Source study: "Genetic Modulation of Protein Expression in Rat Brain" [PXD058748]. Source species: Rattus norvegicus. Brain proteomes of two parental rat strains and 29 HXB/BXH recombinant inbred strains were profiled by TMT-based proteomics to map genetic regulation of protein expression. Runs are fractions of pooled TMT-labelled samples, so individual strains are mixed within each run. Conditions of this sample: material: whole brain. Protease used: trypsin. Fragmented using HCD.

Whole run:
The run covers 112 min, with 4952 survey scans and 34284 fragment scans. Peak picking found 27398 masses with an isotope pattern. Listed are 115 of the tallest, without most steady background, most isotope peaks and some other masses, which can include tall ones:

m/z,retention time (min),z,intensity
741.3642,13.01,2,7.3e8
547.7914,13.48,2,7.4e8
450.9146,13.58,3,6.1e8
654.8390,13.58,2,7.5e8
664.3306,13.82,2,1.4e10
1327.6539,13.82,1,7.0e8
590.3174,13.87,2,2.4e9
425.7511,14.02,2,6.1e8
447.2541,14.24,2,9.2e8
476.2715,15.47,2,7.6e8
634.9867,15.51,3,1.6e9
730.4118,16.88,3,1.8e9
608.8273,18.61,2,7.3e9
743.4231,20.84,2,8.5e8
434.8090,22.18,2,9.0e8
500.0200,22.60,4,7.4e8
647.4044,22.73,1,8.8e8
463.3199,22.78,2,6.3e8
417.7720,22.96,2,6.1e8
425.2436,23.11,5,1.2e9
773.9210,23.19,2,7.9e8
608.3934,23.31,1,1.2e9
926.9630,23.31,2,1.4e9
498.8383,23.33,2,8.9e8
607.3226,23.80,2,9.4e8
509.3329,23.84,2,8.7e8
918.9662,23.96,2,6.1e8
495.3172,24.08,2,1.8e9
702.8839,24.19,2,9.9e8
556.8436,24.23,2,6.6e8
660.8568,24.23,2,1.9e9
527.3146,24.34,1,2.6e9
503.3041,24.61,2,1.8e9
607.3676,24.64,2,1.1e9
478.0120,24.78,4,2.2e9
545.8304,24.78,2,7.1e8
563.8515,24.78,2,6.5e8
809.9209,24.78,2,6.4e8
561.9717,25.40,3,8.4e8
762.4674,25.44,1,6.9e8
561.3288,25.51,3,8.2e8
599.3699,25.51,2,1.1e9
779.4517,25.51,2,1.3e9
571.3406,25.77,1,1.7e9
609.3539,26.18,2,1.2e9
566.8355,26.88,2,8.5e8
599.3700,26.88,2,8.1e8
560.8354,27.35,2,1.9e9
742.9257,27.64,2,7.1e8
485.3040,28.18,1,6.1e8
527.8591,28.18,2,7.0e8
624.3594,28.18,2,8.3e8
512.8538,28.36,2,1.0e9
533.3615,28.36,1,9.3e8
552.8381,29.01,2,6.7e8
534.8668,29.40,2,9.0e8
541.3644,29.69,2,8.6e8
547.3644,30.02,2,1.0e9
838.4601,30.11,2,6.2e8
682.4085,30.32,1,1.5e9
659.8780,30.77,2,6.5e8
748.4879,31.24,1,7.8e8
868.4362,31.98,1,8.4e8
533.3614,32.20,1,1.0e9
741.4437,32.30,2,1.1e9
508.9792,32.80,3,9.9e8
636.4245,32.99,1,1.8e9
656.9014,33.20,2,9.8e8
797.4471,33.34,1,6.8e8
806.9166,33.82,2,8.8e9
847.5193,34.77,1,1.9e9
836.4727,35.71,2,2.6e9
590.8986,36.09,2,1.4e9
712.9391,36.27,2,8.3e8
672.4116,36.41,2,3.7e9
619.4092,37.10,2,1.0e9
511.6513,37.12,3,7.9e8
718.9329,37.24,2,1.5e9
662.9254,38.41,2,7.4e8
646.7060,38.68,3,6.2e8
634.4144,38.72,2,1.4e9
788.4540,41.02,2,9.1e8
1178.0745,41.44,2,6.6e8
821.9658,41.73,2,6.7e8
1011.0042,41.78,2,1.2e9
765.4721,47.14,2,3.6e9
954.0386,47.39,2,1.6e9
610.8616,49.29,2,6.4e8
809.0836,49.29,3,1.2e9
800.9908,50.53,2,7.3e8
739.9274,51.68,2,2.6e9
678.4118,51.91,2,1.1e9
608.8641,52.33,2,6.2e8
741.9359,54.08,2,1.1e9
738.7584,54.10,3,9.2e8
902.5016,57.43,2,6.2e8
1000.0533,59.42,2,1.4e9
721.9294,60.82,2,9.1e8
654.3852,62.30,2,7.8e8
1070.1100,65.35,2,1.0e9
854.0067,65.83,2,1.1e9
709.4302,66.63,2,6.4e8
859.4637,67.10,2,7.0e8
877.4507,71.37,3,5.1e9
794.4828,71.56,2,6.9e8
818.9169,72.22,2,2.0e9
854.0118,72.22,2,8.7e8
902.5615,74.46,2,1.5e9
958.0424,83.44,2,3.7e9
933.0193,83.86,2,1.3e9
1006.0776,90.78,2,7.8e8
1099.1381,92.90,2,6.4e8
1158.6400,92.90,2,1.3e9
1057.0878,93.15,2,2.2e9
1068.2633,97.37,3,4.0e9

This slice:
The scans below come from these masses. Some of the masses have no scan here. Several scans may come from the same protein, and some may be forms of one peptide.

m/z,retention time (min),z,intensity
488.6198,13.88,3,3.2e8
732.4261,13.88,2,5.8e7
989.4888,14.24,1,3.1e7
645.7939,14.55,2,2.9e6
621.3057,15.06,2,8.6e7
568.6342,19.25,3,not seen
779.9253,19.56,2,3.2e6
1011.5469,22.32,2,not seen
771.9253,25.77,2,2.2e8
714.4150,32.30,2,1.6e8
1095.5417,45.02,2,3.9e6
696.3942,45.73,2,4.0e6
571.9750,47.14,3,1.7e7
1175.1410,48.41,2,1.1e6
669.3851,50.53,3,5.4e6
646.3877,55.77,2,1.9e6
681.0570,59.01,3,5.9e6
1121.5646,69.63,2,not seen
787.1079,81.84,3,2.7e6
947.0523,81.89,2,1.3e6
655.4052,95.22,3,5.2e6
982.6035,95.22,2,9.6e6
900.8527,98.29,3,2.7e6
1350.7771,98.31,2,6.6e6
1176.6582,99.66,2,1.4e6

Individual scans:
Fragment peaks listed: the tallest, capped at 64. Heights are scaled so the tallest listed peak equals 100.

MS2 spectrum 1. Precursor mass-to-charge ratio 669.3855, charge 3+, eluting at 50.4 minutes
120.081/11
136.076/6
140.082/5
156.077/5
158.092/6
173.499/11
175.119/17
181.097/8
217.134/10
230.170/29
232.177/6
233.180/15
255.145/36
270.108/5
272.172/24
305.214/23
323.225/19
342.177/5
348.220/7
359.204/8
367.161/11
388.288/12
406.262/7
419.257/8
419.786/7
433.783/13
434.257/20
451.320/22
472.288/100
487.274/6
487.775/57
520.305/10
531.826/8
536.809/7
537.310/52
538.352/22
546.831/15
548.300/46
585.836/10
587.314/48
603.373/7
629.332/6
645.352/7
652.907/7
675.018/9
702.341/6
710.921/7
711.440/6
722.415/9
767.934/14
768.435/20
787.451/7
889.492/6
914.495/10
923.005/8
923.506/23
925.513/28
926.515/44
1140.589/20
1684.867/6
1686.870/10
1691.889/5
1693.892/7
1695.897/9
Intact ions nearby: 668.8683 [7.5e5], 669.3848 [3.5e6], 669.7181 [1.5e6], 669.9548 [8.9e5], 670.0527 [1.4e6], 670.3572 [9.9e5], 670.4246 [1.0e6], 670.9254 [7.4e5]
Fragment assignments: 158.092 y1-NH3 | 175.119 y1 | 255.145 y2-NH3 | 272.172 y2 | 305.214 tag ion | 342.177 y3-NH3 | 359.204 y3 | 406.262 a1 | 433.783 b2++ | 434.257 b1 | 472.288 y4 | 546.831 b4++ | 587.314 y5 | 603.373 b5++ | 652.907 b6++ | 702.341 y6 | 767.934 b8++ | 768.435 b8++ M+1 | 914.495 y8 | 1140.589 y10
Proposed sequence: [+304.2071]-EK[+304.2071]PELVDDLSPR, probability 0.99
Source protein: Protein piccolo (Pclo, Q9JKS6)

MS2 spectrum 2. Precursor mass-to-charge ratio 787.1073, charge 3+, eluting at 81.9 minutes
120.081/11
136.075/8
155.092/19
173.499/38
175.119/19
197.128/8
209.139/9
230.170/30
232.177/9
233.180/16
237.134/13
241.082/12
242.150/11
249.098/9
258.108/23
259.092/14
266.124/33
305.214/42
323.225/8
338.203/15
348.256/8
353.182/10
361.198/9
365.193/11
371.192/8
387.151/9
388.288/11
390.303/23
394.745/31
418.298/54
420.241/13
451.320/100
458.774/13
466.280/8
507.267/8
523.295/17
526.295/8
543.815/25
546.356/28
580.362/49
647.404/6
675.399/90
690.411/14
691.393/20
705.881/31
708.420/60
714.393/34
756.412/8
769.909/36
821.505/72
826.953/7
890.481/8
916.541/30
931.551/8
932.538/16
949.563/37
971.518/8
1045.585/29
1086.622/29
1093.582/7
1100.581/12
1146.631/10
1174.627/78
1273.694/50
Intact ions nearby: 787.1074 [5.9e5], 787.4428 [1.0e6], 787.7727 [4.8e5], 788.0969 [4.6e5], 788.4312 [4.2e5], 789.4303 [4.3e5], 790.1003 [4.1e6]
Fragment assignments: 209.139 VH-CO internal | 237.134 VH internal | 241.082 EE-H2O internal | 242.150 LQ internal | 258.108 QE internal | 259.092 EE internal | 266.124 HQ internal | 305.214 tag ion | 353.182 QEL-H2O internal | 365.193 VHQ internal | 371.192 QEL internal | 387.151 QEE internal | 390.303 a1 | 418.298 b1 | 451.320 y1 | 466.280 y5-H2O++ | 507.267 HQLQ internal | 543.815 y6++ | 546.356 b2 | 580.362 y2 | 647.404 a3 | 675.399 b3 | 690.411 y3-H2O | 691.393 y3-NH3 | 705.881 b9++ | 708.420 y3 | 769.909 b10++ | 821.505 y4 | 890.481 b12++ | 916.541 b5 | 931.551 y5-H2O | 932.538 y5-NH3 | 949.563 y5 | 971.518 y13++ | 1045.585 b6 | 1086.622 y6 | 1146.631 a7 | 1174.627 b7 | 1273.694 b8
Proposed sequence: [+304.2071]-IQELQEEVHQLQEK[+304.2071], probability 0.99
Source protein: Centrosomal protein 135 (Cep135, D3ZI35)

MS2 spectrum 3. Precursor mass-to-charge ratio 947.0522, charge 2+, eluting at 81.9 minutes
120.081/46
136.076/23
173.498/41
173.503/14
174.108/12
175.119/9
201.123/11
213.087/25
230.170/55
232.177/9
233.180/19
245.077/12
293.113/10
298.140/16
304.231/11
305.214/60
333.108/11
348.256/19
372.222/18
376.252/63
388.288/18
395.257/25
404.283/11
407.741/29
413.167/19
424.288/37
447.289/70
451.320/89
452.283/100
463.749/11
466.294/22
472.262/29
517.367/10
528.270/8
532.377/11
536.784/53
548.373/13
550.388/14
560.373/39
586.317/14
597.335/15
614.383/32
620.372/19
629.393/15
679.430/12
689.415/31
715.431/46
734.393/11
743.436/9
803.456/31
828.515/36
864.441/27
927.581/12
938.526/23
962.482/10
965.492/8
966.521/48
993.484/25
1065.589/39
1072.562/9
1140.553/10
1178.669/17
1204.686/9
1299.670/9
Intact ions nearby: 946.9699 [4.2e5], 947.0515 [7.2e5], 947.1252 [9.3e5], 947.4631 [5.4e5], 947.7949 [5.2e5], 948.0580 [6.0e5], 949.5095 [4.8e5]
Fragment assignments: 136.076 imm. Y | 305.214 tag ion | 348.256 a1 | 376.252 b1 | 447.289 b2 | 451.320 y1 | 532.377 a3 | 560.373 b3 | 614.383 y2 | 689.415 b4 | 715.431 y3 | 803.456 b5 | 828.515 y4 | 927.581 y5 | 938.526 a6 | 966.521 b6 | 1065.589 b7 | 1178.669 b8 | 1204.686 y7
Proposed sequence: [+304.2071]-AAIENYVLTYK[+304.2071], probability 0.99
Source protein: Tenascin-R (Tnr, Q05546)

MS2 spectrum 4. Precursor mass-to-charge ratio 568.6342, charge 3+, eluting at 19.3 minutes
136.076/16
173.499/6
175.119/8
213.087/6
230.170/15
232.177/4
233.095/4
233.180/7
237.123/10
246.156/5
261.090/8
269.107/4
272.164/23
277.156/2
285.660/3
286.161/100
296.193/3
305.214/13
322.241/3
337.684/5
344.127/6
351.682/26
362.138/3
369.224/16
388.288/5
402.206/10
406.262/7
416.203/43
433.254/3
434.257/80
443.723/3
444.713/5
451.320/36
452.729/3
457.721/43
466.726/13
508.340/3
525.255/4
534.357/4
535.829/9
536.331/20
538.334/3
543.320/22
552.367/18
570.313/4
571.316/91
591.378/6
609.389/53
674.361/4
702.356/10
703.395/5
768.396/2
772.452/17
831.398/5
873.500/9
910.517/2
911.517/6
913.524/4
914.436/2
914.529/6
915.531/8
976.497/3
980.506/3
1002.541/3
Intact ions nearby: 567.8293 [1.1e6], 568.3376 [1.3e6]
Fragment assignments: 136.076 imm. Y | 233.095 ME-CO internal | 261.090 ME internal | 269.107 HM internal | 277.156 b2-H2O++ | 286.161 b2++ | 296.193 y3-H2O++ | 305.214 tag ion | 344.127 MET-H2O internal | 351.682 b3++ | 362.138 MET internal | 406.262 a1 | 416.203 b4++ | 434.257 b1 | 451.320 y1 | 457.721 b5-H2O++ | 466.726 b5++ | 534.357 y2-H2O | 543.320 a2 | 552.367 y2 | 571.316 b2 | 591.378 y3-H2O | 609.389 y3 | 674.361 a3 | 702.356 b3 | 772.452 y4 | 831.398 b4 | 873.500 y5 | 914.436 b5-H2O | 1002.541 y6
Proposed sequence: [+304.2071]-EHMETYGTK[+304.2071], probability 0.99
Source protein: Sterol carrier protein 2 (Scp2, P11915)

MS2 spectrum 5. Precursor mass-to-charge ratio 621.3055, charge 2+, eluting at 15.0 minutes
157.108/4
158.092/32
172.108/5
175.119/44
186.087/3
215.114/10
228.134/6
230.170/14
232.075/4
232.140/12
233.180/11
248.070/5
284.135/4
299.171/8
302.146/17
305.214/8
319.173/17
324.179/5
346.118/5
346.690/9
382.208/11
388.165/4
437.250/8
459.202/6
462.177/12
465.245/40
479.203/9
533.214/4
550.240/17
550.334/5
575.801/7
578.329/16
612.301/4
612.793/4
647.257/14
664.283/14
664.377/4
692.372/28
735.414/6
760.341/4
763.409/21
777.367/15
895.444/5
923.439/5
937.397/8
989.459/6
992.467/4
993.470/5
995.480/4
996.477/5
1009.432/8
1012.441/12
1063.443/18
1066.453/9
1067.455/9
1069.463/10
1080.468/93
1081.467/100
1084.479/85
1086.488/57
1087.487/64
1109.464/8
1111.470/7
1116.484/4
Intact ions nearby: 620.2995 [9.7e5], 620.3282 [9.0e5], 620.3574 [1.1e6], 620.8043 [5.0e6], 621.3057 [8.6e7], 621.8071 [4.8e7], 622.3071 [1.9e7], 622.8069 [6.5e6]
Fragment assignments: 157.108 y1-H2O | 158.092 y1-NH3 | 175.119 y1 | 215.114 y2-NH3 | 232.140 y2 | 299.171 LNA internal | 302.146 y3-NH3 | 305.214 tag ion | 319.173 y3 | 346.118 NAC[+57.0215] internal | 437.250 a1 | 459.202 LNAC[+57.0215] internal | 462.177 y4-NH3 | 465.245 b1 | 479.203 y4 | 533.214 y5-NH3 | 550.240 y5 | 550.334 a2 | 578.329 b2 | 612.301 precursor-H2O++ | 612.793 precursor-NH3++ | 647.257 y6-NH3 | 664.283 y6 | 664.377 a3 | 692.372 b3 | 735.414 a4 | 760.341 y7-NH3 | 763.409 b4 | 777.367 y7 | 895.444 a5 | 923.439 b5 | 992.467 b6-H2O
Proposed sequence: [+304.2071]-C[+57.0215]LNAC[+57.0215]SGR, probability 0.99
Source protein: Tenascin-R (Tnr, Q05546)

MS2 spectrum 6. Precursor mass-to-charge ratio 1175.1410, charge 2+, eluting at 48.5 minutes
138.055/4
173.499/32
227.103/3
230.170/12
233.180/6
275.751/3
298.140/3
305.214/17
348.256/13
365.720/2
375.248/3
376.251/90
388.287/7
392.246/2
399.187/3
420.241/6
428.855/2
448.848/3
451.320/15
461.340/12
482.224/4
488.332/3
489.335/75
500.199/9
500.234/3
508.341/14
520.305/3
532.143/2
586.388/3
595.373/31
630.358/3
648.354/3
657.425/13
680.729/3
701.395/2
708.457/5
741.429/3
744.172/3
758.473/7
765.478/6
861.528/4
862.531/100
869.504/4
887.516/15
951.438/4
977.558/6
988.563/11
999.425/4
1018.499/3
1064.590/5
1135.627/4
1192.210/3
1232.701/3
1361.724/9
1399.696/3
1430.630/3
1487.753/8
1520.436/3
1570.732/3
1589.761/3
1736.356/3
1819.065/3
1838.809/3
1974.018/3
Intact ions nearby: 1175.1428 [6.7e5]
Fragment assignments: 227.103 PE internal | 298.140 PEA internal | 305.214 tag ion | 348.256 a1 | 376.251 b1 | 399.187 PATE internal | 451.320 y1 | 461.340 a2 | 489.335 b2 | 500.199 PEASD internal | 500.234 PATET internal | 508.341 y2 | 586.388 b3 | 595.373 y3 | 657.425 b4 | 708.457 y4 | 758.473 b5 | 765.478 y5 | 862.531 y6 | 869.504 b6-H2O | 887.516 b6 | 977.558 y7 | 988.563 b7 | 1064.590 y8 | 1135.627 y9 | 1361.724 y11 | 1487.753 b12 | 1974.018 y17
Proposed sequence: [+304.2071]-ALPATETPEASDPGISGK[+304.2071], probability 0.99
Source protein: RCG49771 (rCG_49771, A6K4H7)

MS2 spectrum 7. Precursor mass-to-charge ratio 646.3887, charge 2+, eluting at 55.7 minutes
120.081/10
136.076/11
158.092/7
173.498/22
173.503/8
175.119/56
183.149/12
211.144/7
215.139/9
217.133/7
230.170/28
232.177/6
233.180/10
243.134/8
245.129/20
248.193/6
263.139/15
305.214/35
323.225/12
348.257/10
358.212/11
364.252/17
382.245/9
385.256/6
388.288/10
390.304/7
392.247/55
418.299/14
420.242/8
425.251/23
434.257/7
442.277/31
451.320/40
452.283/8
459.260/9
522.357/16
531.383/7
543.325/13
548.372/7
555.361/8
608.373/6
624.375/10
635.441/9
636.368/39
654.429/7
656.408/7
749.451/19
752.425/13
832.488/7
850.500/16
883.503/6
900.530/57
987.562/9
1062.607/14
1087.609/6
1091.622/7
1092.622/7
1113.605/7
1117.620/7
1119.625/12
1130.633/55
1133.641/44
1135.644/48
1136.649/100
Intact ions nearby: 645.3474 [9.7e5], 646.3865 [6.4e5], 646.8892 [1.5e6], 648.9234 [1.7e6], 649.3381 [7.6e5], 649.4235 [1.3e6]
Fragment assignments: 120.081 imm. F | 158.092 y1-NH3 | 175.119 y1 | 305.214 tag ion | 358.212 PFI internal | 364.252 a1 | 392.247 b1 | 425.251 y4-NH3 | 442.277 y4 | 459.260 PFIT internal | 543.325 y5 | 608.373 a3 | 636.368 b3 | 656.408 y6 | 749.451 b4 | 832.488 b5-H2O | 850.500 b5 | 883.503 y8-NH3 | 900.530 y8
Proposed sequence: [+304.2071]-SPFITPIGR, probability 0.99
Source protein: ATP-dependent RNA helicase DHX29 (Dhx29, D3ZHW0)

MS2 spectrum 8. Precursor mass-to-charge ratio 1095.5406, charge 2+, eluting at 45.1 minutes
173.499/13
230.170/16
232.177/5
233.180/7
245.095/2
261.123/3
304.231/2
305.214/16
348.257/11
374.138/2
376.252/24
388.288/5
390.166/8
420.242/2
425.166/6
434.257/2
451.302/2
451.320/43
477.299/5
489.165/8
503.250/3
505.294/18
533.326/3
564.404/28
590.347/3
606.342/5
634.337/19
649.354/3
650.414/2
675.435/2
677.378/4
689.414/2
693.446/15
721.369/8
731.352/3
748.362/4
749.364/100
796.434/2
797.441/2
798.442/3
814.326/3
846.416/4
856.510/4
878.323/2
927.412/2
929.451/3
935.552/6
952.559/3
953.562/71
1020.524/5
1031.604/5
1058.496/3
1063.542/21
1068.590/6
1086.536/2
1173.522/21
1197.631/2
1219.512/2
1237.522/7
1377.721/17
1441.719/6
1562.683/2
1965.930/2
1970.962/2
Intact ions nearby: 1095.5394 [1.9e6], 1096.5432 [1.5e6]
Fragment assignments: 245.095 PM[+15.9949] internal | 261.123 PY internal | 305.214 tag ion | 348.257 a1 | 374.138 PM[+15.9949]E internal | 376.252 b1 | 390.166 PYE internal | 451.320 y1 | 477.299 a2 | 489.165 EDPM[+15.9949] internal | 503.250 PYEL internal | 505.294 b2 | 564.404 y2 | 606.342 a3 | 634.337 b3 | 675.435 y3-H2O | 693.446 y3 | 721.369 y9++ | 731.352 b4-H2O | 749.364 b4 | 846.416 b5 | 856.510 y4 | 929.451 b6-CH4SO | 935.552 y5-H2O | 953.562 y5 | 1058.496 b7-CH4SO | 1063.542 precursor-CH4SO++ | 1068.590 y6 | 1086.536 precursor-H2O++ | 1173.522 b8-CH4SO | 1197.631 y7 | 1219.512 b8-H2O | 1237.522 b8 | 1377.721 y9-CH4SO | 1441.719 y9 | 1562.683 b11-CH4SO
Proposed sequence: [+304.2071]-AEEDPM[+15.9949]EDPYELK[+304.2071], probability 0.99
Source protein: a variant or close relative of Protein piccolo (Pclo, Q9JKS6)

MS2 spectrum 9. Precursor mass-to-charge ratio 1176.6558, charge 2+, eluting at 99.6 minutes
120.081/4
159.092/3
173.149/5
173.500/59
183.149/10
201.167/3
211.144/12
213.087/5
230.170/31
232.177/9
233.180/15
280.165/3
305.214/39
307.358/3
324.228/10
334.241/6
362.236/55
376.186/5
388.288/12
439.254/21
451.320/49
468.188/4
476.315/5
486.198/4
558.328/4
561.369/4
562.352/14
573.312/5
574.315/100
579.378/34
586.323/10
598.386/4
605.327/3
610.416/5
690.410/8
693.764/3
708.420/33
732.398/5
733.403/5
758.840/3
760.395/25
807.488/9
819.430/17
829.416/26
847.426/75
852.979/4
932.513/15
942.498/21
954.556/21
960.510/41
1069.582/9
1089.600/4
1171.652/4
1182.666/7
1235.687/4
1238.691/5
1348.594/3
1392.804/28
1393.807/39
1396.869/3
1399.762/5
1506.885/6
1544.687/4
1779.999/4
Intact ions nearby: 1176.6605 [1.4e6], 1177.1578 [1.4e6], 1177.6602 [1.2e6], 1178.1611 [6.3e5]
Fragment assignments: 120.081 imm. F | 159.092 imm. W | 183.149 IP-CO internal | 211.144 IP internal | 213.087 PD internal | 305.214 tag ion | 324.228 IPI internal | 334.241 a1 | 362.236 b1 | 376.186 LDF internal | 439.254 PILD internal | 451.320 y1 | 486.198 PDWS internal | 561.369 y2-H2O | 562.352 y2-NH3 | 574.315 b3 | 579.378 y2 | 586.323 PILDF internal | 690.410 y3-H2O | 708.420 y3 | 732.398 a4 | 760.395 b4 | 807.488 y4 | 819.430 a5 | 829.416 b5-H2O | 847.426 b5 | 932.513 a6 | 942.498 b6-H2O | 954.556 y5 | 960.510 b6 | 1069.582 y6 | 1182.666 y7 | 1392.804 y9 | 1393.807 y9 M+1
Proposed sequence: [+304.2071]-GPDWSIPILDFVEQK[+304.2071], probability 0.99
Source protein: Cilia- and flagella-associated protein 36 (Cfap36, Q4V8E4)

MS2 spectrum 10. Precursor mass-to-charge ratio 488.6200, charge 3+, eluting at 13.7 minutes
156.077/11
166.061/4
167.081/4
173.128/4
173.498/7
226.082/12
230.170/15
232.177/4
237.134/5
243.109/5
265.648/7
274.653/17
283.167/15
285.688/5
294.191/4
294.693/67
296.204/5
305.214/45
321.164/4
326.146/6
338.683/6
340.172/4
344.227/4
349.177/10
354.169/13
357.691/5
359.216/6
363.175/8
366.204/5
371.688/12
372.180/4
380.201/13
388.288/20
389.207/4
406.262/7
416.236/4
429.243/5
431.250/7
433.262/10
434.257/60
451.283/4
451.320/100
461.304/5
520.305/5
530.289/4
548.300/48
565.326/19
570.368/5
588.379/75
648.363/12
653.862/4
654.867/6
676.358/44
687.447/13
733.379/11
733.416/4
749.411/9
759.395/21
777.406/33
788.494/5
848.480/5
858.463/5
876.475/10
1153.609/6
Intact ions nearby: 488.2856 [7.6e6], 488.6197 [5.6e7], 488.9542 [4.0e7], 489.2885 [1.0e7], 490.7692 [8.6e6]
Fragment assignments: 237.134 VH internal | 243.109 NQ internal | 294.693 y2++ | 305.214 tag ion | 344.227 y3++ | 406.262 a1 | 434.257 b1 | 451.320 y1 | 520.305 a2 | 530.289 b2-H2O | 548.300 b2 | 570.368 y2-H2O | 588.379 y2 | 648.363 a3 | 676.358 b3 | 687.447 y3 | 749.411 a4 | 759.395 b4-H2O | 777.406 b4 | 788.494 y4 | 848.480 a5 | 858.463 b5-H2O | 876.475 b5
Proposed sequence: [+304.2071]-ENQTVHK[+304.2071], probability 0.99
Source protein: Glutaminase kidney isoform, mitochondrial (Gls, P13264)

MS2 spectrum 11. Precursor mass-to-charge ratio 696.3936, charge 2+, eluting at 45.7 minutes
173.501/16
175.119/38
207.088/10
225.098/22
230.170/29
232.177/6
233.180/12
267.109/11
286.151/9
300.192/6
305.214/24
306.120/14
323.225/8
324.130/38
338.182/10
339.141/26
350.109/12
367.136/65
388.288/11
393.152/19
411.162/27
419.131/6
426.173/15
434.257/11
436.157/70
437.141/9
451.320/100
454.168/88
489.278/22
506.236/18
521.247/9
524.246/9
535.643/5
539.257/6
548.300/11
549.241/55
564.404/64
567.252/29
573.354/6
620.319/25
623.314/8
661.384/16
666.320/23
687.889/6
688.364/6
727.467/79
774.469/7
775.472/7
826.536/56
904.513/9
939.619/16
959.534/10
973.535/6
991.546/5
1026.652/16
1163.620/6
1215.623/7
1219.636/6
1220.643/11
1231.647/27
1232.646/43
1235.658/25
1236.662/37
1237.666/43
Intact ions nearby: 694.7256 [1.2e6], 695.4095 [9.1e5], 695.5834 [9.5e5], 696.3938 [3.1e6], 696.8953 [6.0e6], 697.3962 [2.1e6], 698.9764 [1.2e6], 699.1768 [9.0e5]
Fragment assignments: 175.119 y1 | 286.151 y2-NH3 | 305.214 tag ion | 434.257 b1 | 489.278 y4 | 548.300 b2 | 661.384 b3 | 774.469 b4
Proposed sequence: [+304.2071]-ENLLESVQR, probability 0.90
Source protein: Nuclear distribution protein nudE homolog 1 (Nde1, Q9ES39)

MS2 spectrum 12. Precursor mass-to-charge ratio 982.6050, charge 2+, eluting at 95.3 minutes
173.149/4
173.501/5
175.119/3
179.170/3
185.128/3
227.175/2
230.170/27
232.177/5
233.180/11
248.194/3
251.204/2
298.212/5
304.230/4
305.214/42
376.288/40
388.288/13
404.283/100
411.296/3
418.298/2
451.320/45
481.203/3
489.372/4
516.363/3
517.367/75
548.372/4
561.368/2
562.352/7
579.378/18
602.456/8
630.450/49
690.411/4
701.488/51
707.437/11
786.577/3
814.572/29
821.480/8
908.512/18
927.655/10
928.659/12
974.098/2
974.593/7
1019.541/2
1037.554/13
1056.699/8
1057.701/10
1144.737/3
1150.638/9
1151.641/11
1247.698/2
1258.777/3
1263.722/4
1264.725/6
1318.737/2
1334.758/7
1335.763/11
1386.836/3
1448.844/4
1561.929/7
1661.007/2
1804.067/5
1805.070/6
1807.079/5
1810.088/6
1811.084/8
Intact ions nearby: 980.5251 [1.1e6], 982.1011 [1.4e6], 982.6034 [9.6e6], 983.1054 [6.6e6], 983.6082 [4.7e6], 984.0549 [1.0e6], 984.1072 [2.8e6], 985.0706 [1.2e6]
Fragment assignments: 185.128 IA internal | 227.175 LI internal | 298.212 LIA internal | 305.214 tag ion | 376.288 a1 | 404.283 b1 | 411.296 LIAL internal | 451.320 y1 | 489.372 a2 | 517.367 b2 | 561.368 y2-H2O | 562.352 y2-NH3 | 579.378 y2 | 602.456 a3 | 630.450 b3 | 690.411 y3-NH3 | 701.488 b4 | 707.437 y3 | 786.577 a5 | 814.572 b5 | 821.480 y4 | 908.512 y5 | 927.655 b6 | 974.098 precursor-NH3++ | 1019.541 y6-H2O | 1037.554 y6 | 1056.699 b7 | 1057.701 b7 M+1 | 1150.638 y7 | 1151.641 y7 M+1 | 1263.722 y8 | 1264.725 y8 M+1 | 1334.758 y9 | 1335.763 y9 M+1
Proposed sequence: [+304.2071]-VLIALLESNQQK[+304.2071], probability 0.99
Source protein: Serine--tRNA ligase, mitochondrial (Sars2, D3ZM09)

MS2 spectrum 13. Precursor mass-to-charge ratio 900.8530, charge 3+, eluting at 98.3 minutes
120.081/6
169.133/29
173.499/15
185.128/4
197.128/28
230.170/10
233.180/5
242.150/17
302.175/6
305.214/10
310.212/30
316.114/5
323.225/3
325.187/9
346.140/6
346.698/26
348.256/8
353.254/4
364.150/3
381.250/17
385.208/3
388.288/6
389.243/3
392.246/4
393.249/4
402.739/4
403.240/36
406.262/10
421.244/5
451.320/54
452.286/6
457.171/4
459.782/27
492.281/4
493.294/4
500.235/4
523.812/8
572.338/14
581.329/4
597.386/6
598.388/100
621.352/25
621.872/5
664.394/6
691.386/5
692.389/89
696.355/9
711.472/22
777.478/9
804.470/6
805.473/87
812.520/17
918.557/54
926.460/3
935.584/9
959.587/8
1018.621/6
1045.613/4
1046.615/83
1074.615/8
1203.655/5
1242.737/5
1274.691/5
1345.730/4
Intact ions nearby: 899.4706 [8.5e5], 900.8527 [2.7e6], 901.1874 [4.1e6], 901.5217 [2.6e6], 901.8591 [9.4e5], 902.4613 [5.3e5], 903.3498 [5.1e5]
Fragment assignments: 120.081 imm. F | 169.133 PV-CO internal | 185.128 AI internal | 197.128 PV internal | 242.150 LQ internal | 305.214 tag ion | 310.212 PVL internal | 316.114 AED internal | 325.187 QPV internal | 346.140 DFT-H2O internal | 364.150 DFT internal | 381.250 PVLA internal | 385.208 LAAE internal | 406.262 b1 | 451.320 y1 | 452.286 ILQP internal | 493.294 b2 | 581.329 PVLAAE internal | 598.388 y2 | 621.352 b3 | 664.394 a4 | 692.389 b4 | 711.472 y3 | 777.478 a5 | 805.473 b5 | 812.520 y4 | 918.557 b6 | 959.587 y5 | 1018.621 a7 | 1046.615 b7 | 1074.615 y6 | 1203.655 y7 | 1242.737 b9 | 1274.691 y8 | 1345.730 y9
Proposed sequence: [+304.2071]-TSQAILQPVLAAEDFTIFK[+304.2071], probability 0.99
Source protein: Cilia- and flagella-associated protein 36 (Cfap36, Q4V8E4)

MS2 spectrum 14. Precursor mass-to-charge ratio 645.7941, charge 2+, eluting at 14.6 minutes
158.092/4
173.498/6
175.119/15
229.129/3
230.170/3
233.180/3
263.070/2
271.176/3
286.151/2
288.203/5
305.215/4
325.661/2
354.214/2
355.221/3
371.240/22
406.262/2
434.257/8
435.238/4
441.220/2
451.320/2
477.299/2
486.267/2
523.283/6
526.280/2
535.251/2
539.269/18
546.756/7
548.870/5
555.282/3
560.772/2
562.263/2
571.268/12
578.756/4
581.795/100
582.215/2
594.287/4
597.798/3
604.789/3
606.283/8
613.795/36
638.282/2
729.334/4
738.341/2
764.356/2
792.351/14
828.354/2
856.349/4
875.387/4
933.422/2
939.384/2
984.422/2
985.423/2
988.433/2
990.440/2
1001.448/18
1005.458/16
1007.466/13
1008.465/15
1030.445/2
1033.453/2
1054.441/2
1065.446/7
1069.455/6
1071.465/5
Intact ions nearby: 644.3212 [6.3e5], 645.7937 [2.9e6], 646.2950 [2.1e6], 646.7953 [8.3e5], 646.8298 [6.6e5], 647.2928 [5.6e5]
Fragment assignments: 158.092 y1-NH3 | 175.119 y1 | 271.176 y2-NH3 | 288.203 y2 | 305.215 tag ion | 371.240 y3-CH4SO | 406.262 a1 | 434.257 b1 | 435.238 y3 | 486.267 y4-CH4SO | 594.287 b2 | 613.795 precursor-CH4SO++ | 792.351 b4-CH4SO | 828.354 a4 | 856.349 b4 | 939.384 b5-CH4SO
Proposed sequence: [+304.2071]-EC[+57.0215]M[+15.9949]DM[+15.9949]LR, probability 0.90
Source protein: Glutaminase kidney isoform, mitochondrial (Gls, P13264)

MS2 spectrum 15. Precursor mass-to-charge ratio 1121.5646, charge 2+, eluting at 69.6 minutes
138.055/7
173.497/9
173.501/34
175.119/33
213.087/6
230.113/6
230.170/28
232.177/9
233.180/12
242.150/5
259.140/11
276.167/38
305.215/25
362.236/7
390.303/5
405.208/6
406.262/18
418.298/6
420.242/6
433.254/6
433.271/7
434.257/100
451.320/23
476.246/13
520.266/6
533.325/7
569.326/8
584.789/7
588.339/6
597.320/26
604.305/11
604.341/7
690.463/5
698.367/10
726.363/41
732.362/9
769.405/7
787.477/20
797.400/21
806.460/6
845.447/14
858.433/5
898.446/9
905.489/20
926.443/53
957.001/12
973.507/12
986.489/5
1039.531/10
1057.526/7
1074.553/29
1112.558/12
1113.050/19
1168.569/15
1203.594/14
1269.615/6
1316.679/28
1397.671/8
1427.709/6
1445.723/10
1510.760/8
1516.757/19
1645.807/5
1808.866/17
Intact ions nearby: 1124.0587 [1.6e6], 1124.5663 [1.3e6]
Fragment assignments: 175.119 y1 | 230.113 TQ internal | 242.150 QL internal | 259.140 y2-NH3 | 276.167 y2 | 305.215 tag ion | 405.208 y3 | 406.262 a1 | 434.257 b1 | 476.246 y4 | 569.326 a2 | 597.320 b2 | 604.305 y5 | 698.367 a3 | 726.363 b3 | 732.362 y6 | 769.405 a4 | 797.400 b4 | 845.447 y7 | 898.446 a5 | 926.443 b5 | 973.507 y8 | 1039.531 b6 | 1057.526 y9-NH3 | 1074.553 y9 | 1112.558 precursor-H2O++ | 1113.050 precursor-NH3++ | 1168.569 b7 | 1203.594 y10 | 1269.615 b8 | 1316.679 y11 | 1397.671 b9 | 1427.709 y12-H2O | 1445.723 y12 | 1510.760 b10 | 1516.757 y13 | 1645.807 y14 | 1808.866 y15
Proposed sequence: [+304.2071]-EYEAELETQLQQAETR, probability 0.99
Source protein: Nuclear distribution protein nudE homolog 1 (Nde1, Q9ES39)

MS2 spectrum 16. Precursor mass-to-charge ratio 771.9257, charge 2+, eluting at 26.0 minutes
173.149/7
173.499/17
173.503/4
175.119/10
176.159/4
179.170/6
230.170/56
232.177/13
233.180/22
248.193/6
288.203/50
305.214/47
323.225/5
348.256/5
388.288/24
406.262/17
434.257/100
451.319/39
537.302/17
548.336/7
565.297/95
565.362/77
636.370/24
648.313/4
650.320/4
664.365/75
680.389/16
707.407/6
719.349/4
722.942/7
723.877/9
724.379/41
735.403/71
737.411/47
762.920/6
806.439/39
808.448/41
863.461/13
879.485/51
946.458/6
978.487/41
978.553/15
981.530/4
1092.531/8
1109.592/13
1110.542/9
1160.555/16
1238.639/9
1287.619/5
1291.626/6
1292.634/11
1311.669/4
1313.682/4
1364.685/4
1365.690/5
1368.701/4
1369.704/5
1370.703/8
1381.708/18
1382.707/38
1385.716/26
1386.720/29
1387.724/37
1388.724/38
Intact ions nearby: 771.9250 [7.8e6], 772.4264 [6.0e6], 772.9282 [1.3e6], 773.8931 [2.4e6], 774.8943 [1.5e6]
Fragment assignments: 305.214 tag ion | 406.262 a1 | 434.257 b1 | 451.319 y1 | 537.302 a2 | 548.336 y2-NH3 | 565.297 b2 | 565.362 y2 | 636.370 a3 | 664.365 b3 | 680.389 y3 | 707.407 a4 | 735.403 b4 | 737.411 y4 | 762.920 precursor-H2O++ | 806.439 b5 | 808.448 y5 | 863.461 b6 | 879.485 y6 | 978.487 b7 | 978.553 y7 | 1092.531 b8 | 1109.592 y8
Proposed sequence: [+304.2071]-EMVAAGDNK[+304.2071], probability 0.99
Source protein: Glutaminase kidney isoform, mitochondrial (Gls, P13264)

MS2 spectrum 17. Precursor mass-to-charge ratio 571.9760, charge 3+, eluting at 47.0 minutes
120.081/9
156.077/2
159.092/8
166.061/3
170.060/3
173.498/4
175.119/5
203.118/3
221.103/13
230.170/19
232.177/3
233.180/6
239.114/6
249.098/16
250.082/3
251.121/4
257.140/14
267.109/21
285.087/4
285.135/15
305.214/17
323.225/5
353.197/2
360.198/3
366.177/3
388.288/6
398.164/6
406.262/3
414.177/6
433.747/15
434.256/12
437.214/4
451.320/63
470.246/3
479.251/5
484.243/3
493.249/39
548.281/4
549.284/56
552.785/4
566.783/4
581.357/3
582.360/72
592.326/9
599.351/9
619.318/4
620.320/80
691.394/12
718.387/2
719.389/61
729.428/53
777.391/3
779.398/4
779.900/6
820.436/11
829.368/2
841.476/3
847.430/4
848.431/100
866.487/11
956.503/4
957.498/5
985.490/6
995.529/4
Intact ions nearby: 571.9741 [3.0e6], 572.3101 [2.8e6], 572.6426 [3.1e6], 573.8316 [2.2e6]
Fragment assignments: 120.081 imm. F | 239.114 EH-CO internal | 249.098 EH-H2O internal | 257.140 HF-CO internal | 267.109 EH internal | 285.135 HF internal | 305.214 tag ion | 366.177 VEH internal | 406.262 a1 | 414.177 EHF internal | 433.747 y4++ | 434.256 b1 | 437.214 AVEH internal | 451.320 y1 | 484.243 b6-H2O++ | 493.249 b6++ | 549.284 b2 | 566.783 b7++ | 582.360 y2 | 592.326 a3 | 620.320 b3 | 691.394 a4 | 719.389 b4 | 729.428 y3 | 820.436 a5 | 848.431 b5 | 866.487 y4 | 957.498 a6 | 985.490 b6 | 995.529 y5
Proposed sequence: [+304.2071]-EDAVEHFMK[+304.2071], probability 0.99
Source protein: Poly [ADP-ribose] polymerase 1 (Parp1, P27008)

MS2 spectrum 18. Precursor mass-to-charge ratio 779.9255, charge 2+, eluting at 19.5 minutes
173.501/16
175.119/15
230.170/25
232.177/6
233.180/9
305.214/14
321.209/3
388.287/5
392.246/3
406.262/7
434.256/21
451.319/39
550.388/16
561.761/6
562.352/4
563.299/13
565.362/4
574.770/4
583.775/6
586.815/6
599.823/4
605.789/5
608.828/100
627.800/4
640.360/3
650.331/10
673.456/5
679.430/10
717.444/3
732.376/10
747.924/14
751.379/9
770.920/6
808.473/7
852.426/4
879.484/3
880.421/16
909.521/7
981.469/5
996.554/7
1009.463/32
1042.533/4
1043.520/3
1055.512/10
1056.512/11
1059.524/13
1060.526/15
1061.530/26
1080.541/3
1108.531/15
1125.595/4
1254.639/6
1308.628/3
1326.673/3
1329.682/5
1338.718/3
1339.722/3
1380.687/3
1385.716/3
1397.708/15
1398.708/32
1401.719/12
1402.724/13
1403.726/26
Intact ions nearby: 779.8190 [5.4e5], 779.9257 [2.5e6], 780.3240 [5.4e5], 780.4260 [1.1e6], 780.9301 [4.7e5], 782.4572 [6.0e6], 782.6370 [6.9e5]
Fragment assignments: 305.214 tag ion | 406.262 a1 | 434.256 b1 | 451.319 y1 | 550.388 y2 | 563.299 b2 | 650.331 b3 | 679.430 y3 | 751.379 b4 | 770.920 precursor-H2O++ | 808.473 y4 | 852.426 a5 | 880.421 b5 | 909.521 y5 | 981.469 a6 | 996.554 y6 | 1009.463 b6 | 1080.541 a7 | 1108.531 b7 | 1125.595 y7
Proposed sequence: [+304.2071]-EESTEEVK[+304.2071], probability 0.99
Source protein: peptidylprolyl isomerase (Fkbp7, A0A8I6A5N3)

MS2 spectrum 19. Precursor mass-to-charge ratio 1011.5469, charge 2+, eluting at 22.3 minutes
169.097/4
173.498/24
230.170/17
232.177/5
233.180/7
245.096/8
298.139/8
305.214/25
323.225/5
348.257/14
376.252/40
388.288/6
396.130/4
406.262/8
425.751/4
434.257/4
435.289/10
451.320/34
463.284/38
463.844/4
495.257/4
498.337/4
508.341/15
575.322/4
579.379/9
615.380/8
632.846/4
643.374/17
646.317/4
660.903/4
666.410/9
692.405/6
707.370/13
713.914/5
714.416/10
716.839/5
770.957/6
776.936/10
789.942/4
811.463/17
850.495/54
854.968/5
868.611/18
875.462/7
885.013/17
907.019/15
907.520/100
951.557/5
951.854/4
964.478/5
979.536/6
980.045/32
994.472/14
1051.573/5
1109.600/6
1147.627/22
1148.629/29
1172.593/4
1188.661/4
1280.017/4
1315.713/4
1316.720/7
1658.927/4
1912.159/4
Fragment assignments: 298.139 PAE internal | 305.214 tag ion | 348.257 a1 | 376.252 b1 | 435.289 a2 | 451.320 y1 | 463.284 b2 | 579.379 y2 | 643.374 b4-CH4SO | 666.410 y3 | 707.370 b4 | 811.463 b6-CH4SO | 850.495 y5 | 875.462 b6 | 979.536 y6 | 1147.627 y8 | 1148.629 y8 M+1 | 1172.593 b9 | 1315.713 y10
Proposed sequence: [+304.2071]-ASPM[+15.9949]PAPAEPSSQK[+304.2071], probability 0.99
Source protein: Protein piccolo (Pclo, Q9JKS6)

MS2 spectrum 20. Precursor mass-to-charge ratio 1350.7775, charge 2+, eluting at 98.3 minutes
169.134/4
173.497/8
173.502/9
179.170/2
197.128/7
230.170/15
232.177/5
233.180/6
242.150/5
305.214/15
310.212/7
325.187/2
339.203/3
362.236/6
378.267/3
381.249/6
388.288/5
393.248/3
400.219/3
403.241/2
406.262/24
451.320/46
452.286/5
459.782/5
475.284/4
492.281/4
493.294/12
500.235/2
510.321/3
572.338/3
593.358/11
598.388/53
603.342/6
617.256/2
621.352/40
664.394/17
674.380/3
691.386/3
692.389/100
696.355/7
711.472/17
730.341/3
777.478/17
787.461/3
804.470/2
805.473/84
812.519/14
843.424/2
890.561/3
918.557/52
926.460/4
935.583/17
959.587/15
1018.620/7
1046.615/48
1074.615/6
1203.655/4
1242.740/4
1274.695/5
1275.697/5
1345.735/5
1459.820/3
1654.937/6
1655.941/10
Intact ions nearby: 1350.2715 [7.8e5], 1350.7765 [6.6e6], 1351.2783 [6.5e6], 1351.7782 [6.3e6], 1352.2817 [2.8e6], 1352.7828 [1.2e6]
Same neutral mass as scan 13, at another charge and at about the same time. Shared peaks include scan 13's y2, y3, y4, y5, y6, y7, y8 and y9.
Fragment assignments: 169.134 PV-CO internal | 197.128 PV internal | 242.150 LQ internal | 305.214 tag ion | 310.212 PVL internal | 325.187 QPV internal | 339.203 LQP internal | 378.267 a1 | 381.249 PVLA internal | 400.219 SQAI internal | 406.262 b1 | 451.320 y1 | 452.286 ILQP internal | 475.284 b2-H2O | 493.294 b2 | 593.358 a3 | 598.388 y2 | 603.342 b3-H2O | 621.352 b3 | 664.394 a4 | 674.380 b4-H2O | 692.389 b4 | 711.472 y3 | 777.478 a5 | 787.461 b5-H2O | 805.473 b5 | 812.519 y4 | 890.561 a6 | 918.557 b6 | 959.587 y5 | 1018.620 a7 | 1046.615 b7 | 1074.615 y6 | 1203.655 y7 | 1242.740 b9 | 1274.695 y8 | 1275.697 y8 M+1 | 1345.735 y9 | 1654.937 y12 | 1655.941 y12 M+1
Proposed sequence: [+304.2071]-TSQAILQPVLAAEDFTIFK[+304.2071], probability 0.99
Source protein: Cilia- and flagella-associated protein 36 (Cfap36, Q4V8E4)

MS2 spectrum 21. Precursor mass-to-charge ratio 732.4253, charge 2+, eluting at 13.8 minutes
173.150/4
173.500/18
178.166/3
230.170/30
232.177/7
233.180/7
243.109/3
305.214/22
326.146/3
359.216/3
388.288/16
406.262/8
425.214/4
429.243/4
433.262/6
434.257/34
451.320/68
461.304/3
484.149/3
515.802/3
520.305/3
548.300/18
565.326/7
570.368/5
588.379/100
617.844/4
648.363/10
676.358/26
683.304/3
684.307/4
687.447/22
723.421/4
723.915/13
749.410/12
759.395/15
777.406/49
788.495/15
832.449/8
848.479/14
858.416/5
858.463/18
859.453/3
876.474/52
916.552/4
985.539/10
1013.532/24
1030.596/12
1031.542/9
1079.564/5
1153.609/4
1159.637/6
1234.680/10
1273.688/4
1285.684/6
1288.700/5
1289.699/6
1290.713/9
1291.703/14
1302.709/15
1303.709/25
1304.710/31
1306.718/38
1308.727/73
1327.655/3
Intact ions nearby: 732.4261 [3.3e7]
The same neutral mass as scan 10, at another charge and at about the same time. Recurring here: scan 10's b2, b3, b4, b5, y1, y2, y3 and y4.
Fragment assignments: 243.109 NQ internal | 305.214 tag ion | 406.262 a1 | 434.257 b1 | 451.320 y1 | 515.802 y6++ | 520.305 a2 | 548.300 b2 | 570.368 y2-H2O | 588.379 y2 | 648.363 a3 | 676.358 b3 | 687.447 y3 | 723.421 precursor-H2O++ | 723.915 precursor-NH3++ | 749.410 a4 | 759.395 b4-H2O | 777.406 b4 | 788.495 y4 | 848.479 a5 | 858.463 b5-H2O | 859.453 b5-NH3 | 876.474 b5 | 916.552 y5 | 985.539 a6 | 1013.532 b6 | 1030.596 y6
Proposed sequence: [+304.2071]-ENQTVHK[+304.2071], probability 0.99
Source protein: Glutaminase kidney isoform, mitochondrial (Gls, P13264)

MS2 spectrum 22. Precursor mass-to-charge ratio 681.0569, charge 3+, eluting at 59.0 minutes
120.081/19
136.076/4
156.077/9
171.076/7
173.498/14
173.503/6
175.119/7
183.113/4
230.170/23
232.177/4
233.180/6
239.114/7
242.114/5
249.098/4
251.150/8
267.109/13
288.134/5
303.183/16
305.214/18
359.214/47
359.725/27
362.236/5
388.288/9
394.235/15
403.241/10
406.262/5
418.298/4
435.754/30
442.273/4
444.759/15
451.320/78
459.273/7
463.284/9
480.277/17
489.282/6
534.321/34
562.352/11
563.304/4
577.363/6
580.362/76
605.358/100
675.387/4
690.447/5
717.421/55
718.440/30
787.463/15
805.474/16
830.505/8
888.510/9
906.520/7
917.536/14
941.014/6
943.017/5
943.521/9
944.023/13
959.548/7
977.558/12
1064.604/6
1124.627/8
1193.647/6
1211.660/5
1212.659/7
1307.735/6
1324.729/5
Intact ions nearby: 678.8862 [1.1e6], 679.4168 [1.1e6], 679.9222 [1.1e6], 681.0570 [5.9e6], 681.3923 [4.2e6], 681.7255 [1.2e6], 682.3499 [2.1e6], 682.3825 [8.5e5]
Fragment assignments: 120.081 imm. F | 239.114 HE-CO internal | 249.098 HE-H2O internal | 251.150 LH internal | 267.109 HE internal | 305.214 tag ion | 359.214 y3++ | 362.236 b1 | 451.320 y1 | 459.273 y5++ | 463.284 b2 | 534.321 b3 | 562.352 y2-H2O | 577.363 a4 | 580.362 y2 | 605.358 b4 | 675.387 precursor-NH3+++ | 690.447 a5 | 717.421 y3 | 718.440 b5 | 787.463 b6-H2O | 805.474 b6 | 830.505 y4 | 888.510 b7-H2O | 906.520 b7 | 917.536 y5 | 959.548 b8-H2O | 977.558 b8 | 1064.604 y6 | 1124.627 b9 | 1193.647 b10-H2O | 1211.660 b10 | 1212.659 b10 M+1
Proposed sequence: [+304.2071]-GTAALSTAFSLHEK[+304.2071], probability 0.99
Source protein: a variant or close relative of Protein piccolo (Pclo, Q9JKS6)

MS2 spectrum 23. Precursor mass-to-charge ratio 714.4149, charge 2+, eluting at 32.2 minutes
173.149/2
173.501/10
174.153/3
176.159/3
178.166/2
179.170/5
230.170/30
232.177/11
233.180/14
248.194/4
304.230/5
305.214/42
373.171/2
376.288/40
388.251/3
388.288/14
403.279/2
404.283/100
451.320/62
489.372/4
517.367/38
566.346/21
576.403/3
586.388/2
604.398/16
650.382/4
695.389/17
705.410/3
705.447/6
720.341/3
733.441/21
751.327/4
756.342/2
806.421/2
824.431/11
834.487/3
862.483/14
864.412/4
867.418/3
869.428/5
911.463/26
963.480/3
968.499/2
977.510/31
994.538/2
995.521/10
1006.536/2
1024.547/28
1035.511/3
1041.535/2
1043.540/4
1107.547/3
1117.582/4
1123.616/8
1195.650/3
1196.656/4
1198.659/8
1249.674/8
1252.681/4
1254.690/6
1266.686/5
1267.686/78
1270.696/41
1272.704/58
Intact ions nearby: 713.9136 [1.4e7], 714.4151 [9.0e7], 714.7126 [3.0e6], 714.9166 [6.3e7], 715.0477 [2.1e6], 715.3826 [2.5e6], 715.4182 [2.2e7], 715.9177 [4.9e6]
Fragment assignments: 305.214 tag ion | 376.288 a1 | 404.283 b1 | 451.320 y1 | 489.372 a2 | 517.367 b2 | 566.346 y2 | 576.403 a3 | 586.388 b3-H2O | 604.398 b3 | 695.389 y3 | 705.410 precursor-H2O++ | 705.447 a4 | 733.441 b4 | 806.421 y4-H2O | 824.431 y4 | 834.487 a5 | 862.483 b5 | 911.463 y5 | 977.510 b6 | 1006.536 y6-H2O | 1024.547 y6
Proposed sequence: [+304.2071]-VLSEEDK[+304.2071], probability 0.99
Source protein: Alpha globin (Hba-a3, A0A9K3Y8D0)

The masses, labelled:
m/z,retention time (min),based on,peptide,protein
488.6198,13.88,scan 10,[+304.2071]-ENQTVHK[+304.2071],Gls
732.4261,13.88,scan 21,[+304.2071]-ENQTVHK[+304.2071],Gls
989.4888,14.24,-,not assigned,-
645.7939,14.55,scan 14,[+304.2071]-EC[+57.0215]M[+15.9949]DM[+15.9949]LR,Gls
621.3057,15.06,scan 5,[+304.2071]-C[+57.0215]LNAC[+57.0215]SGR,Tnr
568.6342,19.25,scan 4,[+304.2071]-EHMETYGTK[+304.2071],Scp2
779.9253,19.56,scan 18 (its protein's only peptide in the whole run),[+304.2071]-EESTEEVK[+304.2071],Fkbp7 (rests on one peptide)
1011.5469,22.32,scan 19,[+304.2071]-ASPM[+15.9949]PAPAEPSSQK[+304.2071],Pclo
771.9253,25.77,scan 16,[+304.2071]-EMVAAGDNK[+304.2071],Gls
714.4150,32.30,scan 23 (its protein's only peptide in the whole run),[+304.2071]-VLSEEDK[+304.2071],Hba-a3 (rests on one peptide)
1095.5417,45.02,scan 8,[+304.2071]-AEEDPM[+15.9949]EDPYELK[+304.2071],a variant or close relative of Pclo
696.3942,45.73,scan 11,[+304.2071]-ENLLESVQR,Nde1
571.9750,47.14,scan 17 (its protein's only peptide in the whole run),[+304.2071]-EDAVEHFMK[+304.2071],Parp1 (rests on one peptide)
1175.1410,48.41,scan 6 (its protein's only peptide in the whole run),[+304.2071]-ALPATETPEASDPGISGK[+304.2071],RCG49771 (A6K4H7) (rests on one peptide)
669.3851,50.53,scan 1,[+304.2071]-EK[+304.2071]PELVDDLSPR,Pclo
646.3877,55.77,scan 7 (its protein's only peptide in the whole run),[+304.2071]-SPFITPIGR,Dhx29 (rests on one peptide)
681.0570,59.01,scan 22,[+304.2071]-GTAALSTAFSLHEK[+304.2071],a variant or close relative of Pclo
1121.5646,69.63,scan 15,[+304.2071]-EYEAELETQLQQAETR,Nde1
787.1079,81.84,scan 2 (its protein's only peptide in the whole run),[+304.2071]-IQELQEEVHQLQEK[+304.2071],Cep135 (rests on one peptide)
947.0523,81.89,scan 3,[+304.2071]-AAIENYVLTYK[+304.2071],Tnr
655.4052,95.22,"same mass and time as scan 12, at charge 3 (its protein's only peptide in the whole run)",[+304.2071]-VLIALLESNQQK[+304.2071],Sars2 (rests on one peptide)
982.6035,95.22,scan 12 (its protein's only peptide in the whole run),[+304.2071]-VLIALLESNQQK[+304.2071],Sars2 (rests on one peptide)
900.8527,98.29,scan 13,[+304.2071]-TSQAILQPVLAAEDFTIFK[+304.2071],Cfap36
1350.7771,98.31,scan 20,[+304.2071]-TSQAILQPVLAAEDFTIFK[+304.2071],Cfap36
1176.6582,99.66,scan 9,[+304.2071]-GPDWSIPILDFVEQK[+304.2071],Cfap36

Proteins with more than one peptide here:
- Scans 1, 8, 19 and 22: 4 peptides of Protein piccolo (Pclo, Q9JKS6) or of its close relatives.
- Scans 3 and 5: 2 peptides of Tenascin-R (Tnr, Q05546). These scans cover residues 297-304 and 1064-1074 of its 1356 residues.
- Scans 9, 13 and 20: 2 peptides of Cilia- and flagella-associated protein 36 (Cfap36, Q4V8E4). These scans cover residues 22-36 and 92-110 of its 343 residues.
- Scans 10, 14, 16 and 21: 3 peptides of Glutaminase kidney isoform, mitochondrial (Gls, P13264). These scans cover residues 127-135, 182-188 and 662-668 of its 674 residues.
- Scans 11 and 15: 2 peptides of Nuclear distribution protein nudE homolog 1 (Nde1, Q9ES39). These scans cover residues 45-60 and 160-168 of its 344 residues.